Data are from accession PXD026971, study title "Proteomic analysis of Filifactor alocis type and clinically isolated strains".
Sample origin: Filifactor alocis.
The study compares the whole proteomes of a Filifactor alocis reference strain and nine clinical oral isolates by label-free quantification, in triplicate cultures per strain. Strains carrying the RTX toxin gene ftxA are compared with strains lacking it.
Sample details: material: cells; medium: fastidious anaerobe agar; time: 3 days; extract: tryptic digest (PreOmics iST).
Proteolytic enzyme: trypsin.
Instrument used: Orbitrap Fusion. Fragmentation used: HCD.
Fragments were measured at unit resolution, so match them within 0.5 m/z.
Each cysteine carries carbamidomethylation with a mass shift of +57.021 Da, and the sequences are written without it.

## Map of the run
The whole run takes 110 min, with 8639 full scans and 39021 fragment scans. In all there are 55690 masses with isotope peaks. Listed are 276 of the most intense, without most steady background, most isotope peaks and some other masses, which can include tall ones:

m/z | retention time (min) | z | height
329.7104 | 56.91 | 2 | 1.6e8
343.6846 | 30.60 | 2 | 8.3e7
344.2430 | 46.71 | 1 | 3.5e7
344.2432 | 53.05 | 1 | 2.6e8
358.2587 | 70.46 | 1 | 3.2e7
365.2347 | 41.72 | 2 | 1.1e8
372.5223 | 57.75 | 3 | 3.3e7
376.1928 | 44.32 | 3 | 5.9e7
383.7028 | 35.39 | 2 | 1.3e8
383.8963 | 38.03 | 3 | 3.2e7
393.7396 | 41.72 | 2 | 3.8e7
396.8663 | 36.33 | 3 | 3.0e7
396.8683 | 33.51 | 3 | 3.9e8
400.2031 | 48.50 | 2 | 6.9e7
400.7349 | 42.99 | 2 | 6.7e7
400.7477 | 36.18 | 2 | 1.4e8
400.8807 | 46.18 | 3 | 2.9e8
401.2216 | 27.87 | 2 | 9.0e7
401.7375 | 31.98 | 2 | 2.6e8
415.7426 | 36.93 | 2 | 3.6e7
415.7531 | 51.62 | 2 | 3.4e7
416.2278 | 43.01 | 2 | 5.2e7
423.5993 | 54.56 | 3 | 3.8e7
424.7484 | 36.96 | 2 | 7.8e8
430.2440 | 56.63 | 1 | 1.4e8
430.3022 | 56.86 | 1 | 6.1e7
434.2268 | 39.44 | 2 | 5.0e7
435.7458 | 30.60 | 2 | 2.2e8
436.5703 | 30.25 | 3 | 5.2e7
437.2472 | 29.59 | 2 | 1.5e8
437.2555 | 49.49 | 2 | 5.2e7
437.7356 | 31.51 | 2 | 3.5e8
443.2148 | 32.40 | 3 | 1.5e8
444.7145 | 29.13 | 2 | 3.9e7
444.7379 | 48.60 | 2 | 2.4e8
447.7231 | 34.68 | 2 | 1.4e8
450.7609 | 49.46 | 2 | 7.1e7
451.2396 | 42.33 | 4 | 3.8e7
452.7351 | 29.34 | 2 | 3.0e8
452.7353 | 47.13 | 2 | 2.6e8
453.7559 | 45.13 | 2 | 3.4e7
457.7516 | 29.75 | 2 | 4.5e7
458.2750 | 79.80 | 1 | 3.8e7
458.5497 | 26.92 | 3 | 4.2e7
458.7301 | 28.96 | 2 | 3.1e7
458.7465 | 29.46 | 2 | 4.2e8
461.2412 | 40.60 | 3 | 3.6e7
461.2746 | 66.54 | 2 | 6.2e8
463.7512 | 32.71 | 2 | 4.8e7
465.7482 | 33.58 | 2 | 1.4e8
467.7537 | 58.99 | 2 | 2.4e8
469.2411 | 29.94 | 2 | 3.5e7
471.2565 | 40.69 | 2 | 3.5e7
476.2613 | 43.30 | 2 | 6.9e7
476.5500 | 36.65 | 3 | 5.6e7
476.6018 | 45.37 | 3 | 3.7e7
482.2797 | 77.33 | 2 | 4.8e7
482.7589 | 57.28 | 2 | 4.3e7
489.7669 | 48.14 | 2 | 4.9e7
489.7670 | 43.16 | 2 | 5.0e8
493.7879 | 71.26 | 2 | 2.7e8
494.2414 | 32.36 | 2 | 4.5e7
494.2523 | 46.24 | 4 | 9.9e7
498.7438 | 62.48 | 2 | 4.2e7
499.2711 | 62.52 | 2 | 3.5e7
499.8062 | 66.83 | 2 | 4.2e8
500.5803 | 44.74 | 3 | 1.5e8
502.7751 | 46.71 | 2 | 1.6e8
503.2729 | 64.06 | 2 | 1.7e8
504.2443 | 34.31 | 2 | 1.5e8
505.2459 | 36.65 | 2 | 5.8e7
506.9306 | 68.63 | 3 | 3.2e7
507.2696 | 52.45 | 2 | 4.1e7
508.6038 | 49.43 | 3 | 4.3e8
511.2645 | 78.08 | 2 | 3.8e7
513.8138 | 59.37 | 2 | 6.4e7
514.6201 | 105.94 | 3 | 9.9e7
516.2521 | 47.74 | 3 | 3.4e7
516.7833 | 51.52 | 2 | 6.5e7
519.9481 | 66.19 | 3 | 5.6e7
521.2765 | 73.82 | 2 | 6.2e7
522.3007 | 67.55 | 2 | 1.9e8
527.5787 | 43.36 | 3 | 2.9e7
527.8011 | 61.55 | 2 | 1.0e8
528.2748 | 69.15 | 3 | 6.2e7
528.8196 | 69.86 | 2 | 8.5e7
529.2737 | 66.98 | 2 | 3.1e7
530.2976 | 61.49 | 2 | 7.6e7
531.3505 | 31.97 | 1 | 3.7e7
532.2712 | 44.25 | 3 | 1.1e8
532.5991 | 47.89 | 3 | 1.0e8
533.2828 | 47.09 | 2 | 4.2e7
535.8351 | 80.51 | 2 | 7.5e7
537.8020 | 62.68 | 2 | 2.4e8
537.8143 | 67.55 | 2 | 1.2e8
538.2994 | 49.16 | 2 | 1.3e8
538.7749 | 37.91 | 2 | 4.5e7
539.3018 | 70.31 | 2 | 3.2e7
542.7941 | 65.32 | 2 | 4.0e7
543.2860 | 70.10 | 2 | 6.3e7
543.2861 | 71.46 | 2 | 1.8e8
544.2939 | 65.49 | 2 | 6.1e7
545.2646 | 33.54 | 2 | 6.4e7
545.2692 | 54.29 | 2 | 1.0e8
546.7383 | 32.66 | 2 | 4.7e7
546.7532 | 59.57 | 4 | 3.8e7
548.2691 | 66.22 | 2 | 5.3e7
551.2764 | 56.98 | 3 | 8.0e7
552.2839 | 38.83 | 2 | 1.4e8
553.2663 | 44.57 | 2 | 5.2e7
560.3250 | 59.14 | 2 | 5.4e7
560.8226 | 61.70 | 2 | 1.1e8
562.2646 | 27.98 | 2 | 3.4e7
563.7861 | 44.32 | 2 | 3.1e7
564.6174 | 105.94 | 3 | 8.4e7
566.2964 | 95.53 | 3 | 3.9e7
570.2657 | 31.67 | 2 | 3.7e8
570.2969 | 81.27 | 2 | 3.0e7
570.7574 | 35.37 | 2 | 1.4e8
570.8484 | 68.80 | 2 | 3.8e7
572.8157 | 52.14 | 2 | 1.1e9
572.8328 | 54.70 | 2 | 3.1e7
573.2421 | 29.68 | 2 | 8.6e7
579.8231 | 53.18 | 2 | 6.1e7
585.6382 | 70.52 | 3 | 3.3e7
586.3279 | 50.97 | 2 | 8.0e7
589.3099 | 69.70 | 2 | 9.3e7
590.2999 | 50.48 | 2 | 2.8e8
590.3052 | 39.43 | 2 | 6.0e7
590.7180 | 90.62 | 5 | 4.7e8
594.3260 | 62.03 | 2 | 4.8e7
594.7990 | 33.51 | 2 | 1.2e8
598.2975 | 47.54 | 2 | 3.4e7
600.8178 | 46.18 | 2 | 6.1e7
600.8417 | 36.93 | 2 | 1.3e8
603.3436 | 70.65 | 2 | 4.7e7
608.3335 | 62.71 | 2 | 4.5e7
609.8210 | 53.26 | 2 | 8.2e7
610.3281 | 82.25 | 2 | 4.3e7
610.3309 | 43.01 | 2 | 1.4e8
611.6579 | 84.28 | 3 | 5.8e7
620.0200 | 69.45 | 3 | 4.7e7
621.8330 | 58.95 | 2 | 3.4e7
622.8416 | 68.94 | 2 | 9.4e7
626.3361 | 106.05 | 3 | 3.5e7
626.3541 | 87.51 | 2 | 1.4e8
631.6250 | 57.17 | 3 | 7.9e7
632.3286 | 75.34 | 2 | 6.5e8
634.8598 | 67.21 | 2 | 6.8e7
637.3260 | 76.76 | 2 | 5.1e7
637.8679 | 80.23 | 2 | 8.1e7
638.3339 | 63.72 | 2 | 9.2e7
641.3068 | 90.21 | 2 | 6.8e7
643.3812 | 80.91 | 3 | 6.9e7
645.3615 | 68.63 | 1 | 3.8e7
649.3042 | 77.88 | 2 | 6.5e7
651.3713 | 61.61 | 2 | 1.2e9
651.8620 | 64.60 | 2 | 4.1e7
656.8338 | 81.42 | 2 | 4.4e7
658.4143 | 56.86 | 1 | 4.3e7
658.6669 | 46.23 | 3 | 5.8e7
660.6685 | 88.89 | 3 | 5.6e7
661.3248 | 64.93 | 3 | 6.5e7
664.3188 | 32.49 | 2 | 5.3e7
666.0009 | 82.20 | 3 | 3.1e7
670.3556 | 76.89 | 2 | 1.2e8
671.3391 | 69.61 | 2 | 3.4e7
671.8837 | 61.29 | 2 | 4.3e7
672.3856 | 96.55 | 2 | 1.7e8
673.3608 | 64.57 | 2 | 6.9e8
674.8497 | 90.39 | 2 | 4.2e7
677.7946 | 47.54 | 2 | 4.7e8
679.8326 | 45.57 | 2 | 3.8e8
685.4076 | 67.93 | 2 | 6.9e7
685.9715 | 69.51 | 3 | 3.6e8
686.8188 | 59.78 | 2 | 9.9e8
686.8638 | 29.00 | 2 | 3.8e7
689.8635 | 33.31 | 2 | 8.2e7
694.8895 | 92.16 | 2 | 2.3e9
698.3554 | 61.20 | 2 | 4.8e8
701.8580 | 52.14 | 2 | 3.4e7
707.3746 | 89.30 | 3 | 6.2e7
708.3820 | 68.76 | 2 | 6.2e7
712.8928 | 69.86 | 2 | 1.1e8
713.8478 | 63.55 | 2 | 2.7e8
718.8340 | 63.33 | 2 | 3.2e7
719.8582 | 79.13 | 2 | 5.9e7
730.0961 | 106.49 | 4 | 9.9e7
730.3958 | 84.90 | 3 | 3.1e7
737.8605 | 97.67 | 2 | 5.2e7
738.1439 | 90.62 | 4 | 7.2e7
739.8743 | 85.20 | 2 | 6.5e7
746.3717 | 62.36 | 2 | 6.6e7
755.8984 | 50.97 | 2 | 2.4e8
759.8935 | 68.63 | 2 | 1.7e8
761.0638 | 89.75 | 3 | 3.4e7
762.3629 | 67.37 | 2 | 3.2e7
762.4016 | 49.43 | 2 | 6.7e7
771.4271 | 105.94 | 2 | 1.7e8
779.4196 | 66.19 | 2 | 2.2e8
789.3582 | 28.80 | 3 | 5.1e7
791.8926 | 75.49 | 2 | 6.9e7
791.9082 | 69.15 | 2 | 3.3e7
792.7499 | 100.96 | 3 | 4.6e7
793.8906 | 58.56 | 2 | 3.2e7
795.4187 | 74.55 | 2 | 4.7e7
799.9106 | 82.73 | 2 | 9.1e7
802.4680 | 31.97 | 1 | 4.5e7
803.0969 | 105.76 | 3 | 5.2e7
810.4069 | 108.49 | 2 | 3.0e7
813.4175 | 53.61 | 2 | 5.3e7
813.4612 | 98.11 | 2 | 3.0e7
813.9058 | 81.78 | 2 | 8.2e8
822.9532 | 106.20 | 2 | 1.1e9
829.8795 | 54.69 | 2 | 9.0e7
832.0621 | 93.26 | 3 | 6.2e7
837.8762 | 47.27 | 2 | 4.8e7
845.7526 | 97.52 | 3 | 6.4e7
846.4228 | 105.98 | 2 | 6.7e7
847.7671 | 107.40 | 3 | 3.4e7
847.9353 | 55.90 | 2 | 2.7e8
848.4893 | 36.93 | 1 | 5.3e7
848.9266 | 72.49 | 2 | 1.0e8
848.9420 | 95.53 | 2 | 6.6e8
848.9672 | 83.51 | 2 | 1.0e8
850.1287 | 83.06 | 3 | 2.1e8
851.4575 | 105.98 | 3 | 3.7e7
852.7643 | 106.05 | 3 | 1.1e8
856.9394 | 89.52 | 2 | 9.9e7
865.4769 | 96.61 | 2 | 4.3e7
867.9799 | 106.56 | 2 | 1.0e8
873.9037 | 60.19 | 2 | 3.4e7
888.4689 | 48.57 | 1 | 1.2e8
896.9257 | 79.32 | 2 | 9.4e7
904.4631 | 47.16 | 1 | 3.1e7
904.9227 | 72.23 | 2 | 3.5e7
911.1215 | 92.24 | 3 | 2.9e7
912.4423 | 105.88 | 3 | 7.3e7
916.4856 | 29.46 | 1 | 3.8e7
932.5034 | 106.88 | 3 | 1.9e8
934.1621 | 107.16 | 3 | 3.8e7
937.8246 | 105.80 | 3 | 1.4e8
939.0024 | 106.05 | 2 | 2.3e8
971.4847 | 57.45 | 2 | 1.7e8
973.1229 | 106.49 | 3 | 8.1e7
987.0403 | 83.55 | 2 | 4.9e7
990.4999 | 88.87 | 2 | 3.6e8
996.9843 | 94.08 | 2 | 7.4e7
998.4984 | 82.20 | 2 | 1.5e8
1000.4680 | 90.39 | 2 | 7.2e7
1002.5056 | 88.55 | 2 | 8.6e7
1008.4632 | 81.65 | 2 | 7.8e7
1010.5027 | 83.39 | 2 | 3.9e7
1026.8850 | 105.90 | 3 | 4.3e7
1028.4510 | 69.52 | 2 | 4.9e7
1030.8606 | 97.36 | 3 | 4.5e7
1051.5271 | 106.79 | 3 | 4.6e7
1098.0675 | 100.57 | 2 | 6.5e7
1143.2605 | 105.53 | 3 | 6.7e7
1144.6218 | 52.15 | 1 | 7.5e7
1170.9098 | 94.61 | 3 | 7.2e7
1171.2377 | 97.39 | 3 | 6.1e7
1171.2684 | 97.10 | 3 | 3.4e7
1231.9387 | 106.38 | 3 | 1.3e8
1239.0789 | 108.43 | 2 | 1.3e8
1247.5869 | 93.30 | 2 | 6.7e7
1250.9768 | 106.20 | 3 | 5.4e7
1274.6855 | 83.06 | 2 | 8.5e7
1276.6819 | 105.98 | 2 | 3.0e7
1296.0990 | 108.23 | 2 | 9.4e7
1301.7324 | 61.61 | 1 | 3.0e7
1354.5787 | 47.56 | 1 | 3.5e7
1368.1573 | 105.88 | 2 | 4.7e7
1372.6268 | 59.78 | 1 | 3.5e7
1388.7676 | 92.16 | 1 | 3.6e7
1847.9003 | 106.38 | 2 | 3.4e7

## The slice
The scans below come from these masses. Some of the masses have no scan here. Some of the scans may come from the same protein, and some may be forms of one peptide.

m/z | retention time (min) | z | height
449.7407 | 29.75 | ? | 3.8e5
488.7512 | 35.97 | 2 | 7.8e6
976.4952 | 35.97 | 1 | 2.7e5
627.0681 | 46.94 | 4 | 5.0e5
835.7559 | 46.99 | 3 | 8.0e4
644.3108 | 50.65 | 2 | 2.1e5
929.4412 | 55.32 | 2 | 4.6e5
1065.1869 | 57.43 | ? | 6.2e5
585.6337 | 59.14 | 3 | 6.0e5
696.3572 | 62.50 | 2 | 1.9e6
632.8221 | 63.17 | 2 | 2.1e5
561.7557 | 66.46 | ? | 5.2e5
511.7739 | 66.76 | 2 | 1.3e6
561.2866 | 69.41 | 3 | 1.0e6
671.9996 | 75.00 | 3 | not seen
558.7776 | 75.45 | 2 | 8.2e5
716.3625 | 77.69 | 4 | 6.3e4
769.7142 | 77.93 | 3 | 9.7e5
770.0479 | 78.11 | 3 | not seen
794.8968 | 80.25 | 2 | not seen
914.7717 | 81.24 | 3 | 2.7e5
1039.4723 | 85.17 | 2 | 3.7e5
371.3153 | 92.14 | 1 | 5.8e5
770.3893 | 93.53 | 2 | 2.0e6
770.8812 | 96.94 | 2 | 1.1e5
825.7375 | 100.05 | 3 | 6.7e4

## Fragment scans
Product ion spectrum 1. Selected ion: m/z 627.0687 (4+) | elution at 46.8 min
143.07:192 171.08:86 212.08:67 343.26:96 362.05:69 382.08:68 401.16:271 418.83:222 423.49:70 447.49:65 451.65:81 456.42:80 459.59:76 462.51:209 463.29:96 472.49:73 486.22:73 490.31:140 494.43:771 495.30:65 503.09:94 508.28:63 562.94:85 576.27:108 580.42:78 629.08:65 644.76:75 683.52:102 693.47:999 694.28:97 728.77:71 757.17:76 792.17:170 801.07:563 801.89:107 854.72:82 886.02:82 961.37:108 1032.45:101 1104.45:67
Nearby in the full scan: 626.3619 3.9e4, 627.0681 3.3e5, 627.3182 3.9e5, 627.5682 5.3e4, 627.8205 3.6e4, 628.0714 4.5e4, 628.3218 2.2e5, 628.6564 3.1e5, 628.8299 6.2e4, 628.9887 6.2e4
Likeliest peptide: GLYSNEAGIGSAPNAAASAHVSHPVK - fairly confident
Protein: Amino acid carrier protein (agcS, D6GQT9)
Marked peaks:
m/z 343.26: y3 +PVK
m/z 961.37: y9
m/z 1032.45: y10 +A
m/z 644.76: y13^2 +NAA
m/z 693.47: y14^2 +P
m/z 462.51: y14^3
m/z 486.22: y15^3 +A
m/z 801.07: y17^2 +GS
m/z 886.02: y19^2 +GI
m/z 171.08: b2 +GL
m/z 792.17: b8
m/z 143.07: a2

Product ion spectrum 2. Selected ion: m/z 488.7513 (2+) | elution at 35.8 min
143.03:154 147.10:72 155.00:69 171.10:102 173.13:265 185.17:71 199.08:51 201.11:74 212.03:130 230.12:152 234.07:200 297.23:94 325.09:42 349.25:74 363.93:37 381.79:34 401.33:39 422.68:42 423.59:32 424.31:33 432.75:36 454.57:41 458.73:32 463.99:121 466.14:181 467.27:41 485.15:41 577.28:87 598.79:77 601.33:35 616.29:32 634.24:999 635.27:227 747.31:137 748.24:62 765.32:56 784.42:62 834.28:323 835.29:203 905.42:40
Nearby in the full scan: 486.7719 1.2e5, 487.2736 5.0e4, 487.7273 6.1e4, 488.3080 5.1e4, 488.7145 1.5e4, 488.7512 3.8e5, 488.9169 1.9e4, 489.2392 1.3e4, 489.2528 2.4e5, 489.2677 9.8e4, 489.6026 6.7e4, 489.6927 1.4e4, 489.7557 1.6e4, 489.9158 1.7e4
Likeliest peptide: AASIGLDDSK - confident
Protein: Amino acid carrier protein (agcS, D6GQT9)
Marked peaks:
m/z 147.10: y1 +K
m/z 234.07: y2 +S
m/z 349.25: y3 +D
m/z 463.99: y4 +D
m/z 577.28: y5 +L
m/z 634.24: y6 +G
m/z 747.31: y7 +I
m/z 834.28: y8 +S
m/z 905.42: y9 +A
m/z 143.03: b2 +AA
m/z 230.12: b3 +S
m/z 616.29: y6-H2O
m/z 212.03: b3-H2O
m/z 325.09: b4-H2O
m/z 635.27: y6 iso1
m/z 748.24: y7 iso1
m/z 835.29: y8 iso1

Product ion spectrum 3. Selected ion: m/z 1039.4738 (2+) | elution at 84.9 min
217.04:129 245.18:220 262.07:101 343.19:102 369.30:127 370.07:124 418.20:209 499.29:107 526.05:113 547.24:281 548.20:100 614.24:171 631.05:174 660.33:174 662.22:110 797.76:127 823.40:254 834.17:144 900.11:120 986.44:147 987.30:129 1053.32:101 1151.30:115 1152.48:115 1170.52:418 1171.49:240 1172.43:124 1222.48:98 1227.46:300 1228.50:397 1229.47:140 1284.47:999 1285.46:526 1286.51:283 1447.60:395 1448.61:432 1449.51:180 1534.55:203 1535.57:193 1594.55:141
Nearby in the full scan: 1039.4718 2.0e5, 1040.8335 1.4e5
Likeliest peptide: DEQGNSYGGPSYYIESALK - confident
Protein: Amino acid carrier protein (agcS, D6GQT9)
Marked peaks:
m/z 418.20: y4
m/z 547.24: y5 +E
m/z 660.33: y6 +I
m/z 823.40: y7 +Y
m/z 986.44: y8 +Y
m/z 1170.52: y10 +PS
m/z 1227.46: y11 +G
m/z 1284.47: y12 +G
m/z 1447.60: y13 +Y
m/z 1534.55: y14 +S
m/z 245.18: b2 +DE
m/z 631.05: b6
m/z 1152.48: y10-H2O
m/z 526.05: b5-H2O
m/z 834.17: b8-NH3
m/z 217.04: a2
m/z 614.24: y11^2 or b6-NH3
m/z 548.20: y5 iso1
m/z 1171.49: y10 iso1
m/z 1285.46: y12 iso1
m/z 1448.61: y13 iso1
m/z 1535.57: y14 iso1

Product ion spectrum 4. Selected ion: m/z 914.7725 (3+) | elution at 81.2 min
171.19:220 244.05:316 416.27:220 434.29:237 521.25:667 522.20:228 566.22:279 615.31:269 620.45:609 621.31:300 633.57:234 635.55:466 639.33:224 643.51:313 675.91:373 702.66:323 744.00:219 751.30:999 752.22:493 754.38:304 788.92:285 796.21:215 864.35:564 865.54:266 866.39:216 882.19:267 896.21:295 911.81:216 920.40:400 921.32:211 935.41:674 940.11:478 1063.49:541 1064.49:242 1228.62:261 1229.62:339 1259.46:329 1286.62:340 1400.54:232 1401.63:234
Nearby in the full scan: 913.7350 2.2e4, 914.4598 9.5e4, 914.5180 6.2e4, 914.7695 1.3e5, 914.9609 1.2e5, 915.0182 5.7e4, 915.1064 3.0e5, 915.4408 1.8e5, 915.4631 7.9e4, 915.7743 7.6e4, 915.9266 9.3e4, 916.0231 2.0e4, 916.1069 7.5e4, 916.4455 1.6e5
Likeliest peptide: VVMEKPEEDDSVSSFQALMVSTASR - fairly confident
Protein: Amino acid carrier protein (agcS, D6GQT9)
Marked peaks:
m/z 434.29: y4
m/z 521.25: y5 +S
m/z 620.45: y6 +V
m/z 751.30: y7 +M
m/z 864.35: y8 +L
m/z 935.41: y9 +A
m/z 1063.49: y10 +Q
m/z 1259.46: b11
m/z 940.11: b17^2
m/z 244.05: y2-H2O
m/z 171.19: a2
m/z 522.20: y5 iso1
m/z 621.31: y6 iso1
m/z 752.22: y7 iso1
m/z 865.54: y8 iso1
m/z 1064.49: y10 iso1

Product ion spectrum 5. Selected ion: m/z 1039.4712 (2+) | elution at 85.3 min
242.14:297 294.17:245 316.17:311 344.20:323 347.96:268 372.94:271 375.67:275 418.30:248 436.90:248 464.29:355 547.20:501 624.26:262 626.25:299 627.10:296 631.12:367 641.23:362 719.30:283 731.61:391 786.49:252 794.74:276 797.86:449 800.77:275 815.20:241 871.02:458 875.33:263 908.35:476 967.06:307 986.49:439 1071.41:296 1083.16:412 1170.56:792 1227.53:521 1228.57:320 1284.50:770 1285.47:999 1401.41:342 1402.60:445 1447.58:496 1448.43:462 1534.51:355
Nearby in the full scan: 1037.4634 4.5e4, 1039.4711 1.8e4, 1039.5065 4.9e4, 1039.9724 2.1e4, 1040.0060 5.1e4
The same precursor as scan 3 and at about the same time. Recurring here: that scan's y4, y5, y8, y10, y11, y12, y13 and y14.
Likeliest peptide: DEQGNSYGGPSYYIESALK - confident
Protein: Amino acid carrier protein (agcS, D6GQT9)
Marked peaks:
m/z 418.30: y4
m/z 547.20: y5 +E
m/z 986.49: y8 +YYI
m/z 1170.56: y10 +PS
m/z 1227.53: y11 +G
m/z 1284.50: y12 +G
m/z 1447.58: y13 +Y
m/z 1534.51: y14 +S
m/z 372.94: b3 +DEQ
m/z 631.12: b6 +GNS
m/z 242.14: y2-H2O
m/z 1401.41: b13-NH3
m/z 908.35: b9 or y17-H2O^2
m/z 1228.57: y11 iso1
m/z 1448.43: y13 iso1

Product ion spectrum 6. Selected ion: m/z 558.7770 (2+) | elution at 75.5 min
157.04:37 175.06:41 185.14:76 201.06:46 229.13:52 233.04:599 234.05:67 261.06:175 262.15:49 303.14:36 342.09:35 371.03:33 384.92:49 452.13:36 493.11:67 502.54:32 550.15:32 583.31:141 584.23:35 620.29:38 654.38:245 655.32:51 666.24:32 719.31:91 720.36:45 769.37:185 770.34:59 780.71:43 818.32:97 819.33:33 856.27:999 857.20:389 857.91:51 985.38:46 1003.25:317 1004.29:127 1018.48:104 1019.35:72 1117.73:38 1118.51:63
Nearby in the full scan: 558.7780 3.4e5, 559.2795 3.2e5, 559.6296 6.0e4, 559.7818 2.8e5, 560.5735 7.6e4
Likeliest peptide: IFSDAFNFR - confident
Protein: Amino acid carrier protein (agcS, D6GQT9)
Marked peaks:
m/z 175.06: y1 +R
m/z 583.31: y4 +FNF
m/z 654.38: y5 +A
m/z 769.37: y6 +D
m/z 856.27: y7 +S
m/z 1003.25: y8 +F
m/z 261.06: b2 +IF
m/z 157.04: y1-H2O
m/z 985.38: y8-H2O
m/z 233.04: a2
m/z 584.23: y4 iso1
m/z 655.32: y5 iso1
m/z 770.34: y6 iso1
m/z 857.20: y7 iso1
m/z 1004.29: y8 iso1

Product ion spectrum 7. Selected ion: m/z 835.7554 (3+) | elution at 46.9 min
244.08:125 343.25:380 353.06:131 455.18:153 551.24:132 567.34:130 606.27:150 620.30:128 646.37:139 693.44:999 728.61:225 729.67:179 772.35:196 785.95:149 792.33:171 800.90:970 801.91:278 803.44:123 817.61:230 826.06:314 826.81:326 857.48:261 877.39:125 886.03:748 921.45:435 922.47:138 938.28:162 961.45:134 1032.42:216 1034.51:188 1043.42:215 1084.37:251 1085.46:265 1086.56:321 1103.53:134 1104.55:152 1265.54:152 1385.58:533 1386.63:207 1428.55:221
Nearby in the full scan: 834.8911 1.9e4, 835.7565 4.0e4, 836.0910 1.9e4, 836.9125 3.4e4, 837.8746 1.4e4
Same neutral mass as scan 1, at another charge and at about the same time. Shared peaks include that scan's b8, y3, y9, y10, y14^2, y17^2 and y19^2.
Likeliest peptide: GLYSNEAGIGSAPNAAASAHVSHPVK - confident
Protein: Amino acid carrier protein (agcS, D6GQT9)
Marked peaks:
m/z 343.25: y3 +PVK
m/z 567.34: y5 +SH
m/z 803.44: y7 +HV
m/z 961.45: y9 +SA
m/z 1032.42: y10 +A
m/z 1103.53: y11 +A
m/z 1385.58: y14 +PNA
m/z 693.44: y14^2
m/z 772.35: y16^2 +SA
m/z 800.90: y17^2 +G
m/z 886.03: y19^2 +GI
m/z 921.45: y20^2 +A
m/z 1043.42: y22^2 +NE
m/z 1086.56: y23^2 +S
m/z 792.33: b8
m/z 1085.46: y11-H2O
m/z 646.37: b6-H2O
m/z 728.61: b16-H2O^2 or y15^2
m/z 857.48: y18^2 or y8-NH3
m/z 1034.51: y22-NH3^2 or y22-H2O^2
m/z 1386.63: y14 iso1

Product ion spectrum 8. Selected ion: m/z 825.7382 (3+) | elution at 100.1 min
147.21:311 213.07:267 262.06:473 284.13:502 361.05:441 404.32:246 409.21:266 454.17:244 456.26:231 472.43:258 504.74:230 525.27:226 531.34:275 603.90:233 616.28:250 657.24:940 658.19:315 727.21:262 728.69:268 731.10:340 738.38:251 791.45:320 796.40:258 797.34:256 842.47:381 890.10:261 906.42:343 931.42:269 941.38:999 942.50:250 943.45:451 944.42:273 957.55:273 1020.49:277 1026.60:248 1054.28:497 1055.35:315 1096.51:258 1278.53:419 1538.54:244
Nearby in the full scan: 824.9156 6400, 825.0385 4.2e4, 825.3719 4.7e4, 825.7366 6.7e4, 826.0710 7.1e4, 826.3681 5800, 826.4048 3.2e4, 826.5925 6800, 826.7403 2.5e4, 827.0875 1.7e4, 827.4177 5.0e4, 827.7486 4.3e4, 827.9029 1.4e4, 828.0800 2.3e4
Likeliest peptide: DDDRNDPLITDDALDM[Oxidation]LGILTK - fairly confident
Protein: phosphoribosylaminoimidazolesuccinocarboxamide synthase (purC, D6GS43)
Marked peaks:
m/z 147.21: y1 +K
m/z 361.05: y3 +LT
m/z 531.34: y5 +GI
m/z 791.45: y7 +M[Oxidation]L
m/z 906.42: y8 +D
m/z 454.17: y8^2
m/z 616.28: b5
m/z 731.10: b6 +D
m/z 941.38: b8 +PL
m/z 1054.28: b9 +I
m/z 728.69: b13^2
m/z 456.26: y4-H2O
m/z 213.07: b2-H2O
m/z 942.50: b8 iso1
m/z 1055.35: b9 iso1

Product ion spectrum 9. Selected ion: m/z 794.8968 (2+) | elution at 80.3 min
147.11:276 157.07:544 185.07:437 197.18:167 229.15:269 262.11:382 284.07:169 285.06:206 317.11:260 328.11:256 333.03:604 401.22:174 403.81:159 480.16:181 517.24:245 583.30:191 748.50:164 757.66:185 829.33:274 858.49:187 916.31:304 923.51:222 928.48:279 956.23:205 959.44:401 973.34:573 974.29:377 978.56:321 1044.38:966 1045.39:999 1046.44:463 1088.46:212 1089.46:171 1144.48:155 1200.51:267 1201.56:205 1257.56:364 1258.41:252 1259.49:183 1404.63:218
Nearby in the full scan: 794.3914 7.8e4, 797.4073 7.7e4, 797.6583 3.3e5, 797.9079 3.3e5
Likeliest peptide: AIFGGVAGSSMMYGIK - confident
Protein: Amino acid carrier protein (agcS, D6GQT9)
Marked peaks:
m/z 147.11: y1 +K
m/z 317.11: y3 +GI
m/z 480.16: y4 +Y
m/z 829.33: y7 +SMM
m/z 916.31: y8 +S
m/z 973.34: y9 +G
m/z 1044.38: y10 +A
m/z 1200.51: y12 +GV
m/z 1257.56: y13 +G
m/z 1404.63: y14 +F
m/z 185.07: b2 +AI
m/z 978.56: b11
m/z 157.07: a2
m/z 517.24: a6
m/z 974.29: y9 iso1
m/z 1201.56: y12 iso1
m/z 1258.41: y13 iso1

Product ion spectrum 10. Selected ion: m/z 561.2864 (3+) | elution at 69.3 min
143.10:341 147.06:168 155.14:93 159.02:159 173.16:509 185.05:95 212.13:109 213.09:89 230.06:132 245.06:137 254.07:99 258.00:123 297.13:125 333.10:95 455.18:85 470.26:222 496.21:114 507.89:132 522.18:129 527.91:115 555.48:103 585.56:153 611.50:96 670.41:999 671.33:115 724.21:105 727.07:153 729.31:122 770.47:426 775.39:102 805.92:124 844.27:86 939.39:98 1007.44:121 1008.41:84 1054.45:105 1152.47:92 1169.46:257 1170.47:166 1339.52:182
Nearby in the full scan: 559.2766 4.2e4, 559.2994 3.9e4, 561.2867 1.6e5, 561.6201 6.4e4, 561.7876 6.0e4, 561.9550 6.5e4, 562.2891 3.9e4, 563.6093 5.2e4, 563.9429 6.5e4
Relative to scan 2, the neutral mass is about 705.35 Da heavier. The peaks in common include that scan's b2, b3 and y1. Moved by the same mass: that scan's y2 to 939.39 (y7 here), y3 to 1054.45 (y8 here), y4 to 1169.46 (y9 here), y6 to 1339.52 (y11 here).
Likeliest peptide: AASIGLDDSKLDYWK - confident
Protein: Amino acid carrier protein (agcS, D6GQT9)
Marked peaks:
m/z 147.06: y1 +K
m/z 333.10: y2 +W
m/z 496.21: y3 +Y
m/z 724.21: y5 +LD
m/z 939.39: y7 +SK
m/z 470.26: y7^2
m/z 1054.45: y8 +D
m/z 527.91: y8^2
m/z 1169.46: y9 +D
m/z 1339.52: y11 +GL
m/z 670.41: y11^2
m/z 727.07: y12^2 +I
m/z 770.47: y13^2 +S
m/z 805.92: y14^2 +A
m/z 143.10: b2 +AA
m/z 230.06: b3 +S
m/z 1152.47: y9-NH3
m/z 212.13: b3-H2O
m/z 555.48: precursor-H2O^3
m/z 159.02: immonium W
m/z 1170.47: y9 iso1

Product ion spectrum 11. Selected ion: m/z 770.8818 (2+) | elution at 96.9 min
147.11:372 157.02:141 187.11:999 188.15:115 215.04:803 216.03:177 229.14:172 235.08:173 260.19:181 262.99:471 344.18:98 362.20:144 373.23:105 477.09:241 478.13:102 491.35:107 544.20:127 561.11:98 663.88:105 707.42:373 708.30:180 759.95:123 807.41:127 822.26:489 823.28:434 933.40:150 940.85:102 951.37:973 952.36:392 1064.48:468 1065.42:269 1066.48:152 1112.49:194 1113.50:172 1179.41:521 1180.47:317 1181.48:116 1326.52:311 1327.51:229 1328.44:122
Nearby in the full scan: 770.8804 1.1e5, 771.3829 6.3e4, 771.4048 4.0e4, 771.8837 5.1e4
Likeliest peptide: DVFDLEN[Deamidated]GNYLLK - fairly confident
Protein: phosphoribosylaminoimidazolesuccinocarboxamide synthase (purC, D6GS43)
Marked peaks:
m/z 147.11: y1 +K
m/z 260.19: y2 +L
m/z 373.23: y3 +L
m/z 707.42: y6 +GNY
m/z 822.26: y7 +N[Deamidated]
m/z 951.37: y8 +E
m/z 1064.48: y9 +L
m/z 1179.41: y10 +D
m/z 1326.52: y11 +F
m/z 663.88: y11^2
m/z 215.04: b2 +DV
m/z 362.20: b3 +F
m/z 477.09: b4 +D
m/z 933.40: y8-H2O
m/z 344.18: b3-H2O
m/z 187.11: a2
m/z 478.13: b4 iso1
m/z 708.30: y6 iso1
m/z 952.36: y8 iso1
m/z 1065.42: y9 iso1
m/z 1180.47: y10 iso1
m/z 1327.51: y11 iso1

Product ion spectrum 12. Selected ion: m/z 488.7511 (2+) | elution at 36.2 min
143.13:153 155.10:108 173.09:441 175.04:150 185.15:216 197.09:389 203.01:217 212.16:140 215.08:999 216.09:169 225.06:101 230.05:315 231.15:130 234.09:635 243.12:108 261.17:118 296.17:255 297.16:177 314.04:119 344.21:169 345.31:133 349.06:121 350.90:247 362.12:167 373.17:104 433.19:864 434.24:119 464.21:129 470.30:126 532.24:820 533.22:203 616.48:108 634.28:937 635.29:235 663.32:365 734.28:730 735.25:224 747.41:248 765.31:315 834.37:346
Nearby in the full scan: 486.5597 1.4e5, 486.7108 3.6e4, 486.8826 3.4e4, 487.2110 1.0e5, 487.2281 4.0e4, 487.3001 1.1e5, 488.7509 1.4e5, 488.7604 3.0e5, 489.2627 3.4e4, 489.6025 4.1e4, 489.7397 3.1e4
Same precursor as scan 2 and at about the same time. Shared peaks include scan 2's b2, b3, y2, y3, y4, y6, y7 and y8.
Likeliest peptide: AASIGLDDSK - confident
Protein: Amino acid carrier protein (agcS, D6GQT9)
Marked peaks:
m/z 234.09: y2 +SK
m/z 349.06: y3 +D
m/z 464.21: y4 +D
m/z 634.28: y6 +GL
m/z 747.41: y7 +I
m/z 834.37: y8 +S
m/z 143.13: b2 +AA
m/z 230.05: b3 +S
m/z 212.16: b3-H2O
m/z 635.29: y6 iso1

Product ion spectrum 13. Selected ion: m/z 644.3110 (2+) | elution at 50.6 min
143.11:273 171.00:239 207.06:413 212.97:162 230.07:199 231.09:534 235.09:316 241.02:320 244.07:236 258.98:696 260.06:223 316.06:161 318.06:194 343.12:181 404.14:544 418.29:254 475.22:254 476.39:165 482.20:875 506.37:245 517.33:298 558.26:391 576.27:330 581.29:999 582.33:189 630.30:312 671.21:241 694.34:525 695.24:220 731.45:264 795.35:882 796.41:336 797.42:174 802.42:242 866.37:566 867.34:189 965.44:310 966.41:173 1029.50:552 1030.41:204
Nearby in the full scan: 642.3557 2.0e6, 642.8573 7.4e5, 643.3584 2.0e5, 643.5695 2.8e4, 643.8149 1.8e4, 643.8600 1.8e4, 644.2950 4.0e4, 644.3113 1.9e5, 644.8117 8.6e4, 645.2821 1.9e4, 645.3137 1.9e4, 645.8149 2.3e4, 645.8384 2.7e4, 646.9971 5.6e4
Likeliest peptide: EEYATLVSM[Oxidation]TK - confident
Protein: phosphoribosylaminoimidazolesuccinocarboxamide synthase (purC, D6GS43)
Marked peaks:
m/z 482.20: y4
m/z 581.29: y5 +V
m/z 694.34: y6 +L
m/z 795.35: y7 +T
m/z 866.37: y8 +A
m/z 1029.50: y9 +Y
m/z 258.98: b2 +EE
m/z 230.07: y2-H2O
m/z 506.37: y9-H2O^2
m/z 241.02: b2-H2O
m/z 404.14: b3-H2O
m/z 475.22: b4-H2O
m/z 231.09: a2
m/z 582.33: y5 iso1
m/z 695.24: y6 iso1
m/z 796.41: y7 iso1
m/z 867.34: y8 iso1
m/z 1030.41: y9 iso1

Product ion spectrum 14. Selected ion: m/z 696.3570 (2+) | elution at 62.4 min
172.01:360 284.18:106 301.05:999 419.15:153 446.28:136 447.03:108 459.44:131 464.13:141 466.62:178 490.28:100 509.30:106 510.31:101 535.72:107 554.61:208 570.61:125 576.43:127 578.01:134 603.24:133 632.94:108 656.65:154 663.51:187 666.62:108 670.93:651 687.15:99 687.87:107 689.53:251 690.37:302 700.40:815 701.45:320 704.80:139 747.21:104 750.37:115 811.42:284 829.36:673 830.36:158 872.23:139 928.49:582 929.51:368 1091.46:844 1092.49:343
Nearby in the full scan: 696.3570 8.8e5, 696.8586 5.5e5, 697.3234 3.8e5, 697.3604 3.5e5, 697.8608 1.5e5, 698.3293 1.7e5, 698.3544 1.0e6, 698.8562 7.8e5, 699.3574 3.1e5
Likeliest peptide: NGEYVEPLTLEK - confident
Protein: phosphoribosylaminoimidazolesuccinocarboxamide synthase (purC, D6GS43)
Marked peaks:
m/z 490.28: y4
m/z 603.24: y5 +L
m/z 700.40: y6 +P
m/z 829.36: y7 +E
m/z 928.49: y8 +V
m/z 1091.46: y9 +Y
m/z 172.01: b2 +NG
m/z 301.05: b3 +E
m/z 464.13: b4 +Y
m/z 811.42: y7-H2O
m/z 284.18: b3-NH3
m/z 447.03: b4-NH3
m/z 687.15: precursor-H2O^2
m/z 701.45: y6 iso1
m/z 830.36: y7 iso1
m/z 929.51: y8 iso1
m/z 1092.49: y9 iso1

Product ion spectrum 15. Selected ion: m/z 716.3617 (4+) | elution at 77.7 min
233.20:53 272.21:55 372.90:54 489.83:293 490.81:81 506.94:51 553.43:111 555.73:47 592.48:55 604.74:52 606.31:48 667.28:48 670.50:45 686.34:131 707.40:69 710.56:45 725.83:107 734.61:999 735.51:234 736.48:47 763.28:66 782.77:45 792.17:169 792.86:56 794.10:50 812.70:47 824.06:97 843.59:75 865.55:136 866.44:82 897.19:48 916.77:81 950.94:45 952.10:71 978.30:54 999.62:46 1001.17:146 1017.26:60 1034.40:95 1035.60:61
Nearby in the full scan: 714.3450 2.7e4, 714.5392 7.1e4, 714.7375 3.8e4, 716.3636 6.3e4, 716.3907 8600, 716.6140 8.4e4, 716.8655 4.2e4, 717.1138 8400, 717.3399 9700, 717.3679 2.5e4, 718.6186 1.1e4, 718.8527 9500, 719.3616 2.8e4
Likeliest peptide: FKDDVTGVDGVFDPGANEVGLRIEGAGK - fairly confident
Protein: phosphoribosylaminoimidazolesuccinocarboxamide synthase (purC, D6GS43)
Marked peaks:
m/z 843.59: y8
m/z 999.62: y10 +VG
m/z 686.34: y14^2
m/z 734.61: y15^2 +P
m/z 792.17: y16^2 +D
m/z 865.55: y17^2 +F
m/z 1001.17: y20^2 +DGV
m/z 763.28: b7
m/z 1034.40: b10 +VDG
m/z 725.83: y15-NH3^2 or y15-H2O^2

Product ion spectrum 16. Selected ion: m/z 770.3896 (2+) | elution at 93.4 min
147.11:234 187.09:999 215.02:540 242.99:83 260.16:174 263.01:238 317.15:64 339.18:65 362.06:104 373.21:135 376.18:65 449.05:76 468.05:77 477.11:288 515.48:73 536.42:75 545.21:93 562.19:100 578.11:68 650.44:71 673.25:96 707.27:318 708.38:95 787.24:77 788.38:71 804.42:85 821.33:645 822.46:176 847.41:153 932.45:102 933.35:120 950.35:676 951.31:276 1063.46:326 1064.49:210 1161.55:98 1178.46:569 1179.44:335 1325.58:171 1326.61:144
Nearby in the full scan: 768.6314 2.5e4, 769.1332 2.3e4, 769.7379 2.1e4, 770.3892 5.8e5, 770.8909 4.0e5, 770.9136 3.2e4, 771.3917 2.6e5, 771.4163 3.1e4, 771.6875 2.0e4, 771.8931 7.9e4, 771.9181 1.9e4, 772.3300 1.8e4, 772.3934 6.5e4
Compared with scan 11, this peptide measures about 0.98 Da lighter. Shared peaks include that scan's b2, b3, b4, y1, y2, y3 and y6.
Likeliest peptide: DVFDLENGNYLLK - confident
Protein: phosphoribosylaminoimidazolesuccinocarboxamide synthase (purC, D6GS43)
Marked peaks:
m/z 147.11: y1 +K
m/z 260.16: y2 +L
m/z 373.21: y3 +L
m/z 536.42: y4 +Y
m/z 650.44: y5 +N
m/z 707.27: y6 +G
m/z 821.33: y7 +N
m/z 950.35: y8 +E
m/z 1063.46: y9 +L
m/z 1178.46: y10 +D
m/z 1325.58: y11 +F
m/z 215.02: b2 +DV
m/z 362.06: b3 +F
m/z 477.11: b4 +D
m/z 242.99: y2-NH3
m/z 804.42: y7-NH3
m/z 932.45: y8-H2O
m/z 933.35: y8-NH3
m/z 1161.55: y10-NH3
m/z 187.09: a2
m/z 449.05: a4
m/z 562.19: a5
m/z 708.38: y6 iso1
m/z 822.46: y7 iso1
m/z 951.31: y8 iso1
m/z 1064.49: y9 iso1
m/z 1179.44: y10 iso1
m/z 1326.61: y11 iso1

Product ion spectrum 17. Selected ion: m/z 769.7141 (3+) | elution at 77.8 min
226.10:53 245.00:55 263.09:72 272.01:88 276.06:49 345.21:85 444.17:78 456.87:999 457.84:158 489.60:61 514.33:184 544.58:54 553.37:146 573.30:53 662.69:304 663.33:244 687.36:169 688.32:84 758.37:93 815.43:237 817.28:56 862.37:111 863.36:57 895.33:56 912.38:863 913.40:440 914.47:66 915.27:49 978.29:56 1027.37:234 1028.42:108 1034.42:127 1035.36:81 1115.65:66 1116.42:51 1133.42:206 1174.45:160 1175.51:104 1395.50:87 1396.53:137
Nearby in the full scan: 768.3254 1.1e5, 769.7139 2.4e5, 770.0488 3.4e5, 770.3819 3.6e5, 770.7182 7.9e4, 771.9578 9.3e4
Against scan 15, the neutral mass is about 555.30 Da lighter. Shared peaks include scan 15's b10. Shifted by that mass, divided by the ion's charge: scan 15's y10 to 444.17 (y4 here), y15^2 to 456.87 (y9^2 here), y16^2 to 514.33 (y10^2 here).
Likeliest peptide: FKDDVTGVDGVFDPGANEVGLR - confident
Protein: phosphoribosylaminoimidazolesuccinocarboxamide synthase (purC, D6GS43)
Marked peaks:
m/z 345.21: y3 +GLR
m/z 444.17: y4 +V
m/z 573.30: y5 +E
m/z 687.36: y6 +N
m/z 758.37: y7 +A
m/z 815.43: y8 +G
m/z 912.38: y9 +P
m/z 456.87: y9^2
m/z 1027.37: y10 +D
m/z 514.33: y10^2
m/z 1174.45: y11 +F
m/z 276.06: b2 +FK
m/z 862.37: b8
m/z 1034.42: b10 +DG
m/z 1133.42: b11 +V
m/z 1395.50: b13 +FD
m/z 895.33: y9-NH3
m/z 688.32: y6 iso1
m/z 863.36: b8 iso1
m/z 913.40: y9 iso1
m/z 1028.42: y10 iso1
m/z 1035.36: b10 iso1
m/z 1175.51: y11 iso1

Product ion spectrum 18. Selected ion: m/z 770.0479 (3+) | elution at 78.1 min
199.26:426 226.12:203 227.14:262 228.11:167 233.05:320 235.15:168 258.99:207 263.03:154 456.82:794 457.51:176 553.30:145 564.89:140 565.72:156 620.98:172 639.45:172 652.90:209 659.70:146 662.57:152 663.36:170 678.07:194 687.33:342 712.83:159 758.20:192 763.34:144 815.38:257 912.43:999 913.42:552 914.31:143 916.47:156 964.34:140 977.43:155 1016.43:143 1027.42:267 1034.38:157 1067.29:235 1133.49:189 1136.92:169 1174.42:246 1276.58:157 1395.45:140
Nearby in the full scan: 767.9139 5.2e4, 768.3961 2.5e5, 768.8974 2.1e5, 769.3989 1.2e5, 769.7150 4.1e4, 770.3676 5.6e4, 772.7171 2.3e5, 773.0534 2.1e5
Likeliest peptide: FKDDVTGVDGVFDPGANEVGLR as its M+1 isotope - confident
Protein: phosphoribosylaminoimidazolesuccinocarboxamide synthase (purC, D6GS43)
Marked peaks:
m/z 687.33: y6
m/z 815.38: y8 +GA
m/z 912.43: y9 +P
m/z 456.82: y9^2
m/z 1027.42: y10 +D
m/z 1174.42: y11 +F
m/z 763.34: b7
m/z 977.43: b9 +VD
m/z 1034.38: b10 +G
m/z 1133.49: b11 +V
m/z 1395.45: b13 +FD
m/z 1067.29: b21^2
m/z 258.99: b2-NH3
m/z 1016.43: y20^2 or b10-H2O
m/z 913.42: y9 iso1

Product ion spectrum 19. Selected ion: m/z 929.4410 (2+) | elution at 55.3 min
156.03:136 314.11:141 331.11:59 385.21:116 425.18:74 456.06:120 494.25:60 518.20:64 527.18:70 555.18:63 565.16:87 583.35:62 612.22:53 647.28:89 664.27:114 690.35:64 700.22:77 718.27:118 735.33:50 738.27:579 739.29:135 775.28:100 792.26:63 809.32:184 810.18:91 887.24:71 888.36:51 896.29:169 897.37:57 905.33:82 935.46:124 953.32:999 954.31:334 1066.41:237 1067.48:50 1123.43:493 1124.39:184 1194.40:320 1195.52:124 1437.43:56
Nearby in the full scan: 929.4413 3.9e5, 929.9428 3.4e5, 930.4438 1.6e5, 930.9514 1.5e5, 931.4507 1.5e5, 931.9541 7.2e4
Compared with scan 7, the neutral mass is about 647.38 Da lighter. Moved by the same mass: that scan's y7 to 156.03 (y1 here), y9 to 314.11 (y3 here), y10 to 385.21 (y4 here), y11 to 456.06 (y5 here), y14 to 738.27 (y8 here).
Likeliest peptide: GLYSNEAGIGSAPNAAASAH - confident
Protein: Amino acid carrier protein (agcS, D6GQT9)
Marked peaks:
m/z 156.03: y1 +H
m/z 314.11: y3 +SA
m/z 385.21: y4 +A
m/z 456.06: y5 +A
m/z 527.18: y6 +A
m/z 738.27: y8 +PN
m/z 809.32: y9 +A
m/z 896.29: y10 +S
m/z 953.32: y11 +G
m/z 1066.41: y12 +I
m/z 1123.43: y13 +G
m/z 1194.40: y14 +A
m/z 1437.43: y16 +NE
m/z 664.27: b6
m/z 735.33: b7 +A
m/z 905.33: b9 +GI
m/z 518.20: b5-NH3
m/z 647.28: b6-NH3
m/z 718.27: b7-NH3
m/z 775.28: b8-NH3
m/z 887.24: b9-H2O
m/z 739.29: y8 iso1
m/z 810.18: y9 iso1
m/z 897.37: y10 iso1
m/z 954.31: y11 iso1
m/z 1067.48: y12 iso1
m/z 1124.39: y13 iso1
m/z 1195.52: y14 iso1

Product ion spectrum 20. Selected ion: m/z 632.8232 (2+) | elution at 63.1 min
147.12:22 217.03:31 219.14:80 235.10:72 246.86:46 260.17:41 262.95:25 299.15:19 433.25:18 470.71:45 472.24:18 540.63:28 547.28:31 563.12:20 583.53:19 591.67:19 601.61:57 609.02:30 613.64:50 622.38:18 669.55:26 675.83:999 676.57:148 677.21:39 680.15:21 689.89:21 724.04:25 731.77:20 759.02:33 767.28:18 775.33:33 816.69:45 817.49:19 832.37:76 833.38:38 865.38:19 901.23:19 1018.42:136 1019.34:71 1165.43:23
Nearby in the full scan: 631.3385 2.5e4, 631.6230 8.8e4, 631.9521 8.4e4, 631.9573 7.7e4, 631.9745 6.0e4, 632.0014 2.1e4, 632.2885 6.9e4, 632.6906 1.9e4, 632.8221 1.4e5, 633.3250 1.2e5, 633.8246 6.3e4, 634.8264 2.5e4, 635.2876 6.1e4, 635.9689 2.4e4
Likeliest peptide: VFGEGVEVICR - confident
Protein: phosphoribosylaminoimidazolesuccinocarboxamide synthase (purC, D6GS43)
Marked peaks:
m/z 547.28: y4
m/z 775.33: y6 +VE
m/z 832.37: y7 +G
m/z 1018.42: y9 +GE
m/z 1165.43: y10 +F
m/z 472.24: b5-H2O
m/z 219.14: a2
m/z 833.38: y7 iso1
m/z 1019.34: y9 iso1

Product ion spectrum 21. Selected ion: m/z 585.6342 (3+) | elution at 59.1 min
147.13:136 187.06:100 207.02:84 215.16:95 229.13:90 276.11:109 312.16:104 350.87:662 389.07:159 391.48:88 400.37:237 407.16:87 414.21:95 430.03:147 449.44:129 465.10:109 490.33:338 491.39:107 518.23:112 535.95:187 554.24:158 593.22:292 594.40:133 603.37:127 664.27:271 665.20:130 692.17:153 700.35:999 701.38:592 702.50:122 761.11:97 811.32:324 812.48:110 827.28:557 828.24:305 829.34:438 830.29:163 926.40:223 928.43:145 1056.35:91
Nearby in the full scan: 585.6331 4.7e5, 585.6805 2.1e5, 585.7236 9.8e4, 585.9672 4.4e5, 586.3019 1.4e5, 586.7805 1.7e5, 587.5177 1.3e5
Compared with scan 14, this peptide measures about 363.18 Da heavier. The peaks in common include that scan's y4, y5, y6, y7 and y8. Shifted by that mass: scan 14's b3 to 664.27 (b6 here), b4 to 827.28 (b7 here).
Likeliest peptide: AYKN[Deamidated]GEYVEPLTLEK - fairly confident
Protein: phosphoribosylaminoimidazolesuccinocarboxamide synthase (purC, D6GS43)
Marked peaks:
m/z 147.13: y1 +K
m/z 276.11: y2 +E
m/z 389.07: y3 +L
m/z 490.33: y4 +T
m/z 603.37: y5 +L
m/z 700.35: y6 +P
m/z 350.87: y6^2
m/z 829.34: y7 +E
m/z 928.43: y8 +V
m/z 465.10: y8^2
m/z 761.11: y13^2
m/z 664.27: b6
m/z 827.28: b7 +Y
m/z 414.21: b7^2
m/z 926.40: b8 +V
m/z 518.23: b5-NH3
m/z 207.02: a2
m/z 491.39: y4 iso1
m/z 665.20: b6 iso1
m/z 701.38: y6 iso1
m/z 828.24: b7 iso1
m/z 830.29: y7 iso1

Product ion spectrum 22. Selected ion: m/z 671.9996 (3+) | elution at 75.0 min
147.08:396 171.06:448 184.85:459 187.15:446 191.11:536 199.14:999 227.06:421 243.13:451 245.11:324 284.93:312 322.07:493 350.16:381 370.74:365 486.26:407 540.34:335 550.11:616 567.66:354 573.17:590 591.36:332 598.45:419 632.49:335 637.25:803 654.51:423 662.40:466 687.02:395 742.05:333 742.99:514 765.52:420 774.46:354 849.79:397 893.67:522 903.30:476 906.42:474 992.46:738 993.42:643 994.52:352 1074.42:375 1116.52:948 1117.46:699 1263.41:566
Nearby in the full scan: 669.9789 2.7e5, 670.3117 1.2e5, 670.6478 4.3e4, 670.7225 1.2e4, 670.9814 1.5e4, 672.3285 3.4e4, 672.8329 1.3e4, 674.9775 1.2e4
Likeliest peptide: VGEDAHIALIDEISGGNM[Oxidation]R as its M+1 isotope - tentative
Protein: phosphoribosylaminoimidazolesuccinocarboxamide synthase (purC, D6GS43), if the peptide is right
Marked peaks:
m/z 322.07: y2 +M[Oxidation]R
m/z 550.11: y5 +GGN
m/z 637.25: y6 +S
m/z 906.42: b9
m/z 567.66: b11^2 +ID
m/z 632.49: b12^2 +E

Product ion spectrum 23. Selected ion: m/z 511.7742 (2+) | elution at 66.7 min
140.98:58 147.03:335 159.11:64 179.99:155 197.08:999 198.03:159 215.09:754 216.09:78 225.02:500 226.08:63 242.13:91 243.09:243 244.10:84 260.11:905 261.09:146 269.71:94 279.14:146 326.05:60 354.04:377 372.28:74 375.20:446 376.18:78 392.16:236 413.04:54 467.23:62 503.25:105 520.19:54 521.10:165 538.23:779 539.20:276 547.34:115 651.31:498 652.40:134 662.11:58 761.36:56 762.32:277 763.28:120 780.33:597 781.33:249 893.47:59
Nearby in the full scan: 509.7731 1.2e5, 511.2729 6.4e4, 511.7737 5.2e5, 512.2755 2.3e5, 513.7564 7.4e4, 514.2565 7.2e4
Likeliest peptide: ELELYDIK - confident
Protein: phosphoribosylaminoimidazolesuccinocarboxamide synthase (purC, D6GS43)
Marked peaks:
m/z 147.03: y1 +K
m/z 260.11: y2 +I
m/z 375.20: y3 +D
m/z 538.23: y4 +Y
m/z 269.71: y4^2
m/z 651.31: y5 +L
m/z 326.05: y5^2
m/z 780.33: y6 +E
m/z 893.47: y7 +L
m/z 243.09: b2 +EL
m/z 372.28: b3 +E
m/z 242.13: y2-H2O
m/z 520.19: y4-H2O
m/z 521.10: y4-NH3
m/z 762.32: y6-H2O
m/z 225.02: b2-H2O
m/z 354.04: b3-H2O
m/z 467.23: b4-H2O
m/z 215.09: a2
m/z 376.18: y3 iso1
m/z 539.20: y4 iso1
m/z 652.40: y5 iso1
m/z 781.33: y6 iso1

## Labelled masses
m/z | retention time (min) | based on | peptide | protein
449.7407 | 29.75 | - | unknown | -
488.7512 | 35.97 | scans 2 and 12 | AASIGLDDSK | agcS
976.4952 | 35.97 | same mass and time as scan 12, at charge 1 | AASIGLDDSK | agcS
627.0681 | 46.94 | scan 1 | GLYSNEAGIGSAPNAAASAHVSHPVK | agcS
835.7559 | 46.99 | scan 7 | GLYSNEAGIGSAPNAAASAHVSHPVK | agcS
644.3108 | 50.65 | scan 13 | EEYATLVSM[Oxidation]TK | purC
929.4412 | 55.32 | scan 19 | GLYSNEAGIGSAPNAAASAH | agcS
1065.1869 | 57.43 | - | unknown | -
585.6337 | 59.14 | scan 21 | AYKN[Deamidated]GEYVEPLTLEK | purC
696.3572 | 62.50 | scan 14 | NGEYVEPLTLEK | purC
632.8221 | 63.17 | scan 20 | VFGEGVEVICR | purC
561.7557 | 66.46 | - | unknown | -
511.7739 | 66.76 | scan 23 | ELELYDIK | purC
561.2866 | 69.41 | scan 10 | AASIGLDDSKLDYWK | agcS
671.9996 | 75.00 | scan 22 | VGEDAHIALIDEISGGNM[Oxidation]R as its M+1 isotope (uncertain) | purC, if the peptide is right
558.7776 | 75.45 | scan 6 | IFSDAFNFR | agcS
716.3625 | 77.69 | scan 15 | FKDDVTGVDGVFDPGANEVGLRIEGAGK | purC
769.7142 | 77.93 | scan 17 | FKDDVTGVDGVFDPGANEVGLR | purC
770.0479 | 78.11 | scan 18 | FKDDVTGVDGVFDPGANEVGLR as its M+1 isotope | purC
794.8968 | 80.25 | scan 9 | AIFGGVAGSSMMYGIK | agcS
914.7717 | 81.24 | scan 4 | VVMEKPEEDDSVSSFQALMVSTASR | agcS
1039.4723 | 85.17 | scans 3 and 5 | DEQGNSYGGPSYYIESALK | agcS
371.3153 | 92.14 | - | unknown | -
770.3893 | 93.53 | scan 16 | DVFDLENGNYLLK | purC
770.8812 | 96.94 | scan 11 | DVFDLEN[Deamidated]GNYLLK | purC
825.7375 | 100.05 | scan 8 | DDDRNDPLITDDALDM[Oxidation]LGILTK | purC

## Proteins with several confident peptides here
- Scans 1, 2, 3, 4, 5, 6, 7, 9, 10, 12 and 19: 8 peptides of Amino acid carrier protein (agcS, D6GQT9). These scans cover residues 50-74, 123-141, 244-268, 270-295 and 457-471 of its 471 residues.
- Scans 8, 11, 13, 14, 15, 16, 17, 18, 20, 21 and 23: 9 peptides of phosphoribosylaminoimidazolesuccinocarboxamide synthase (purC, D6GS43). These scans cover residues 11-51, 90-100, 131-163, 177-184 and 209-223 of its 227 residues. Scan 22 may belong here too.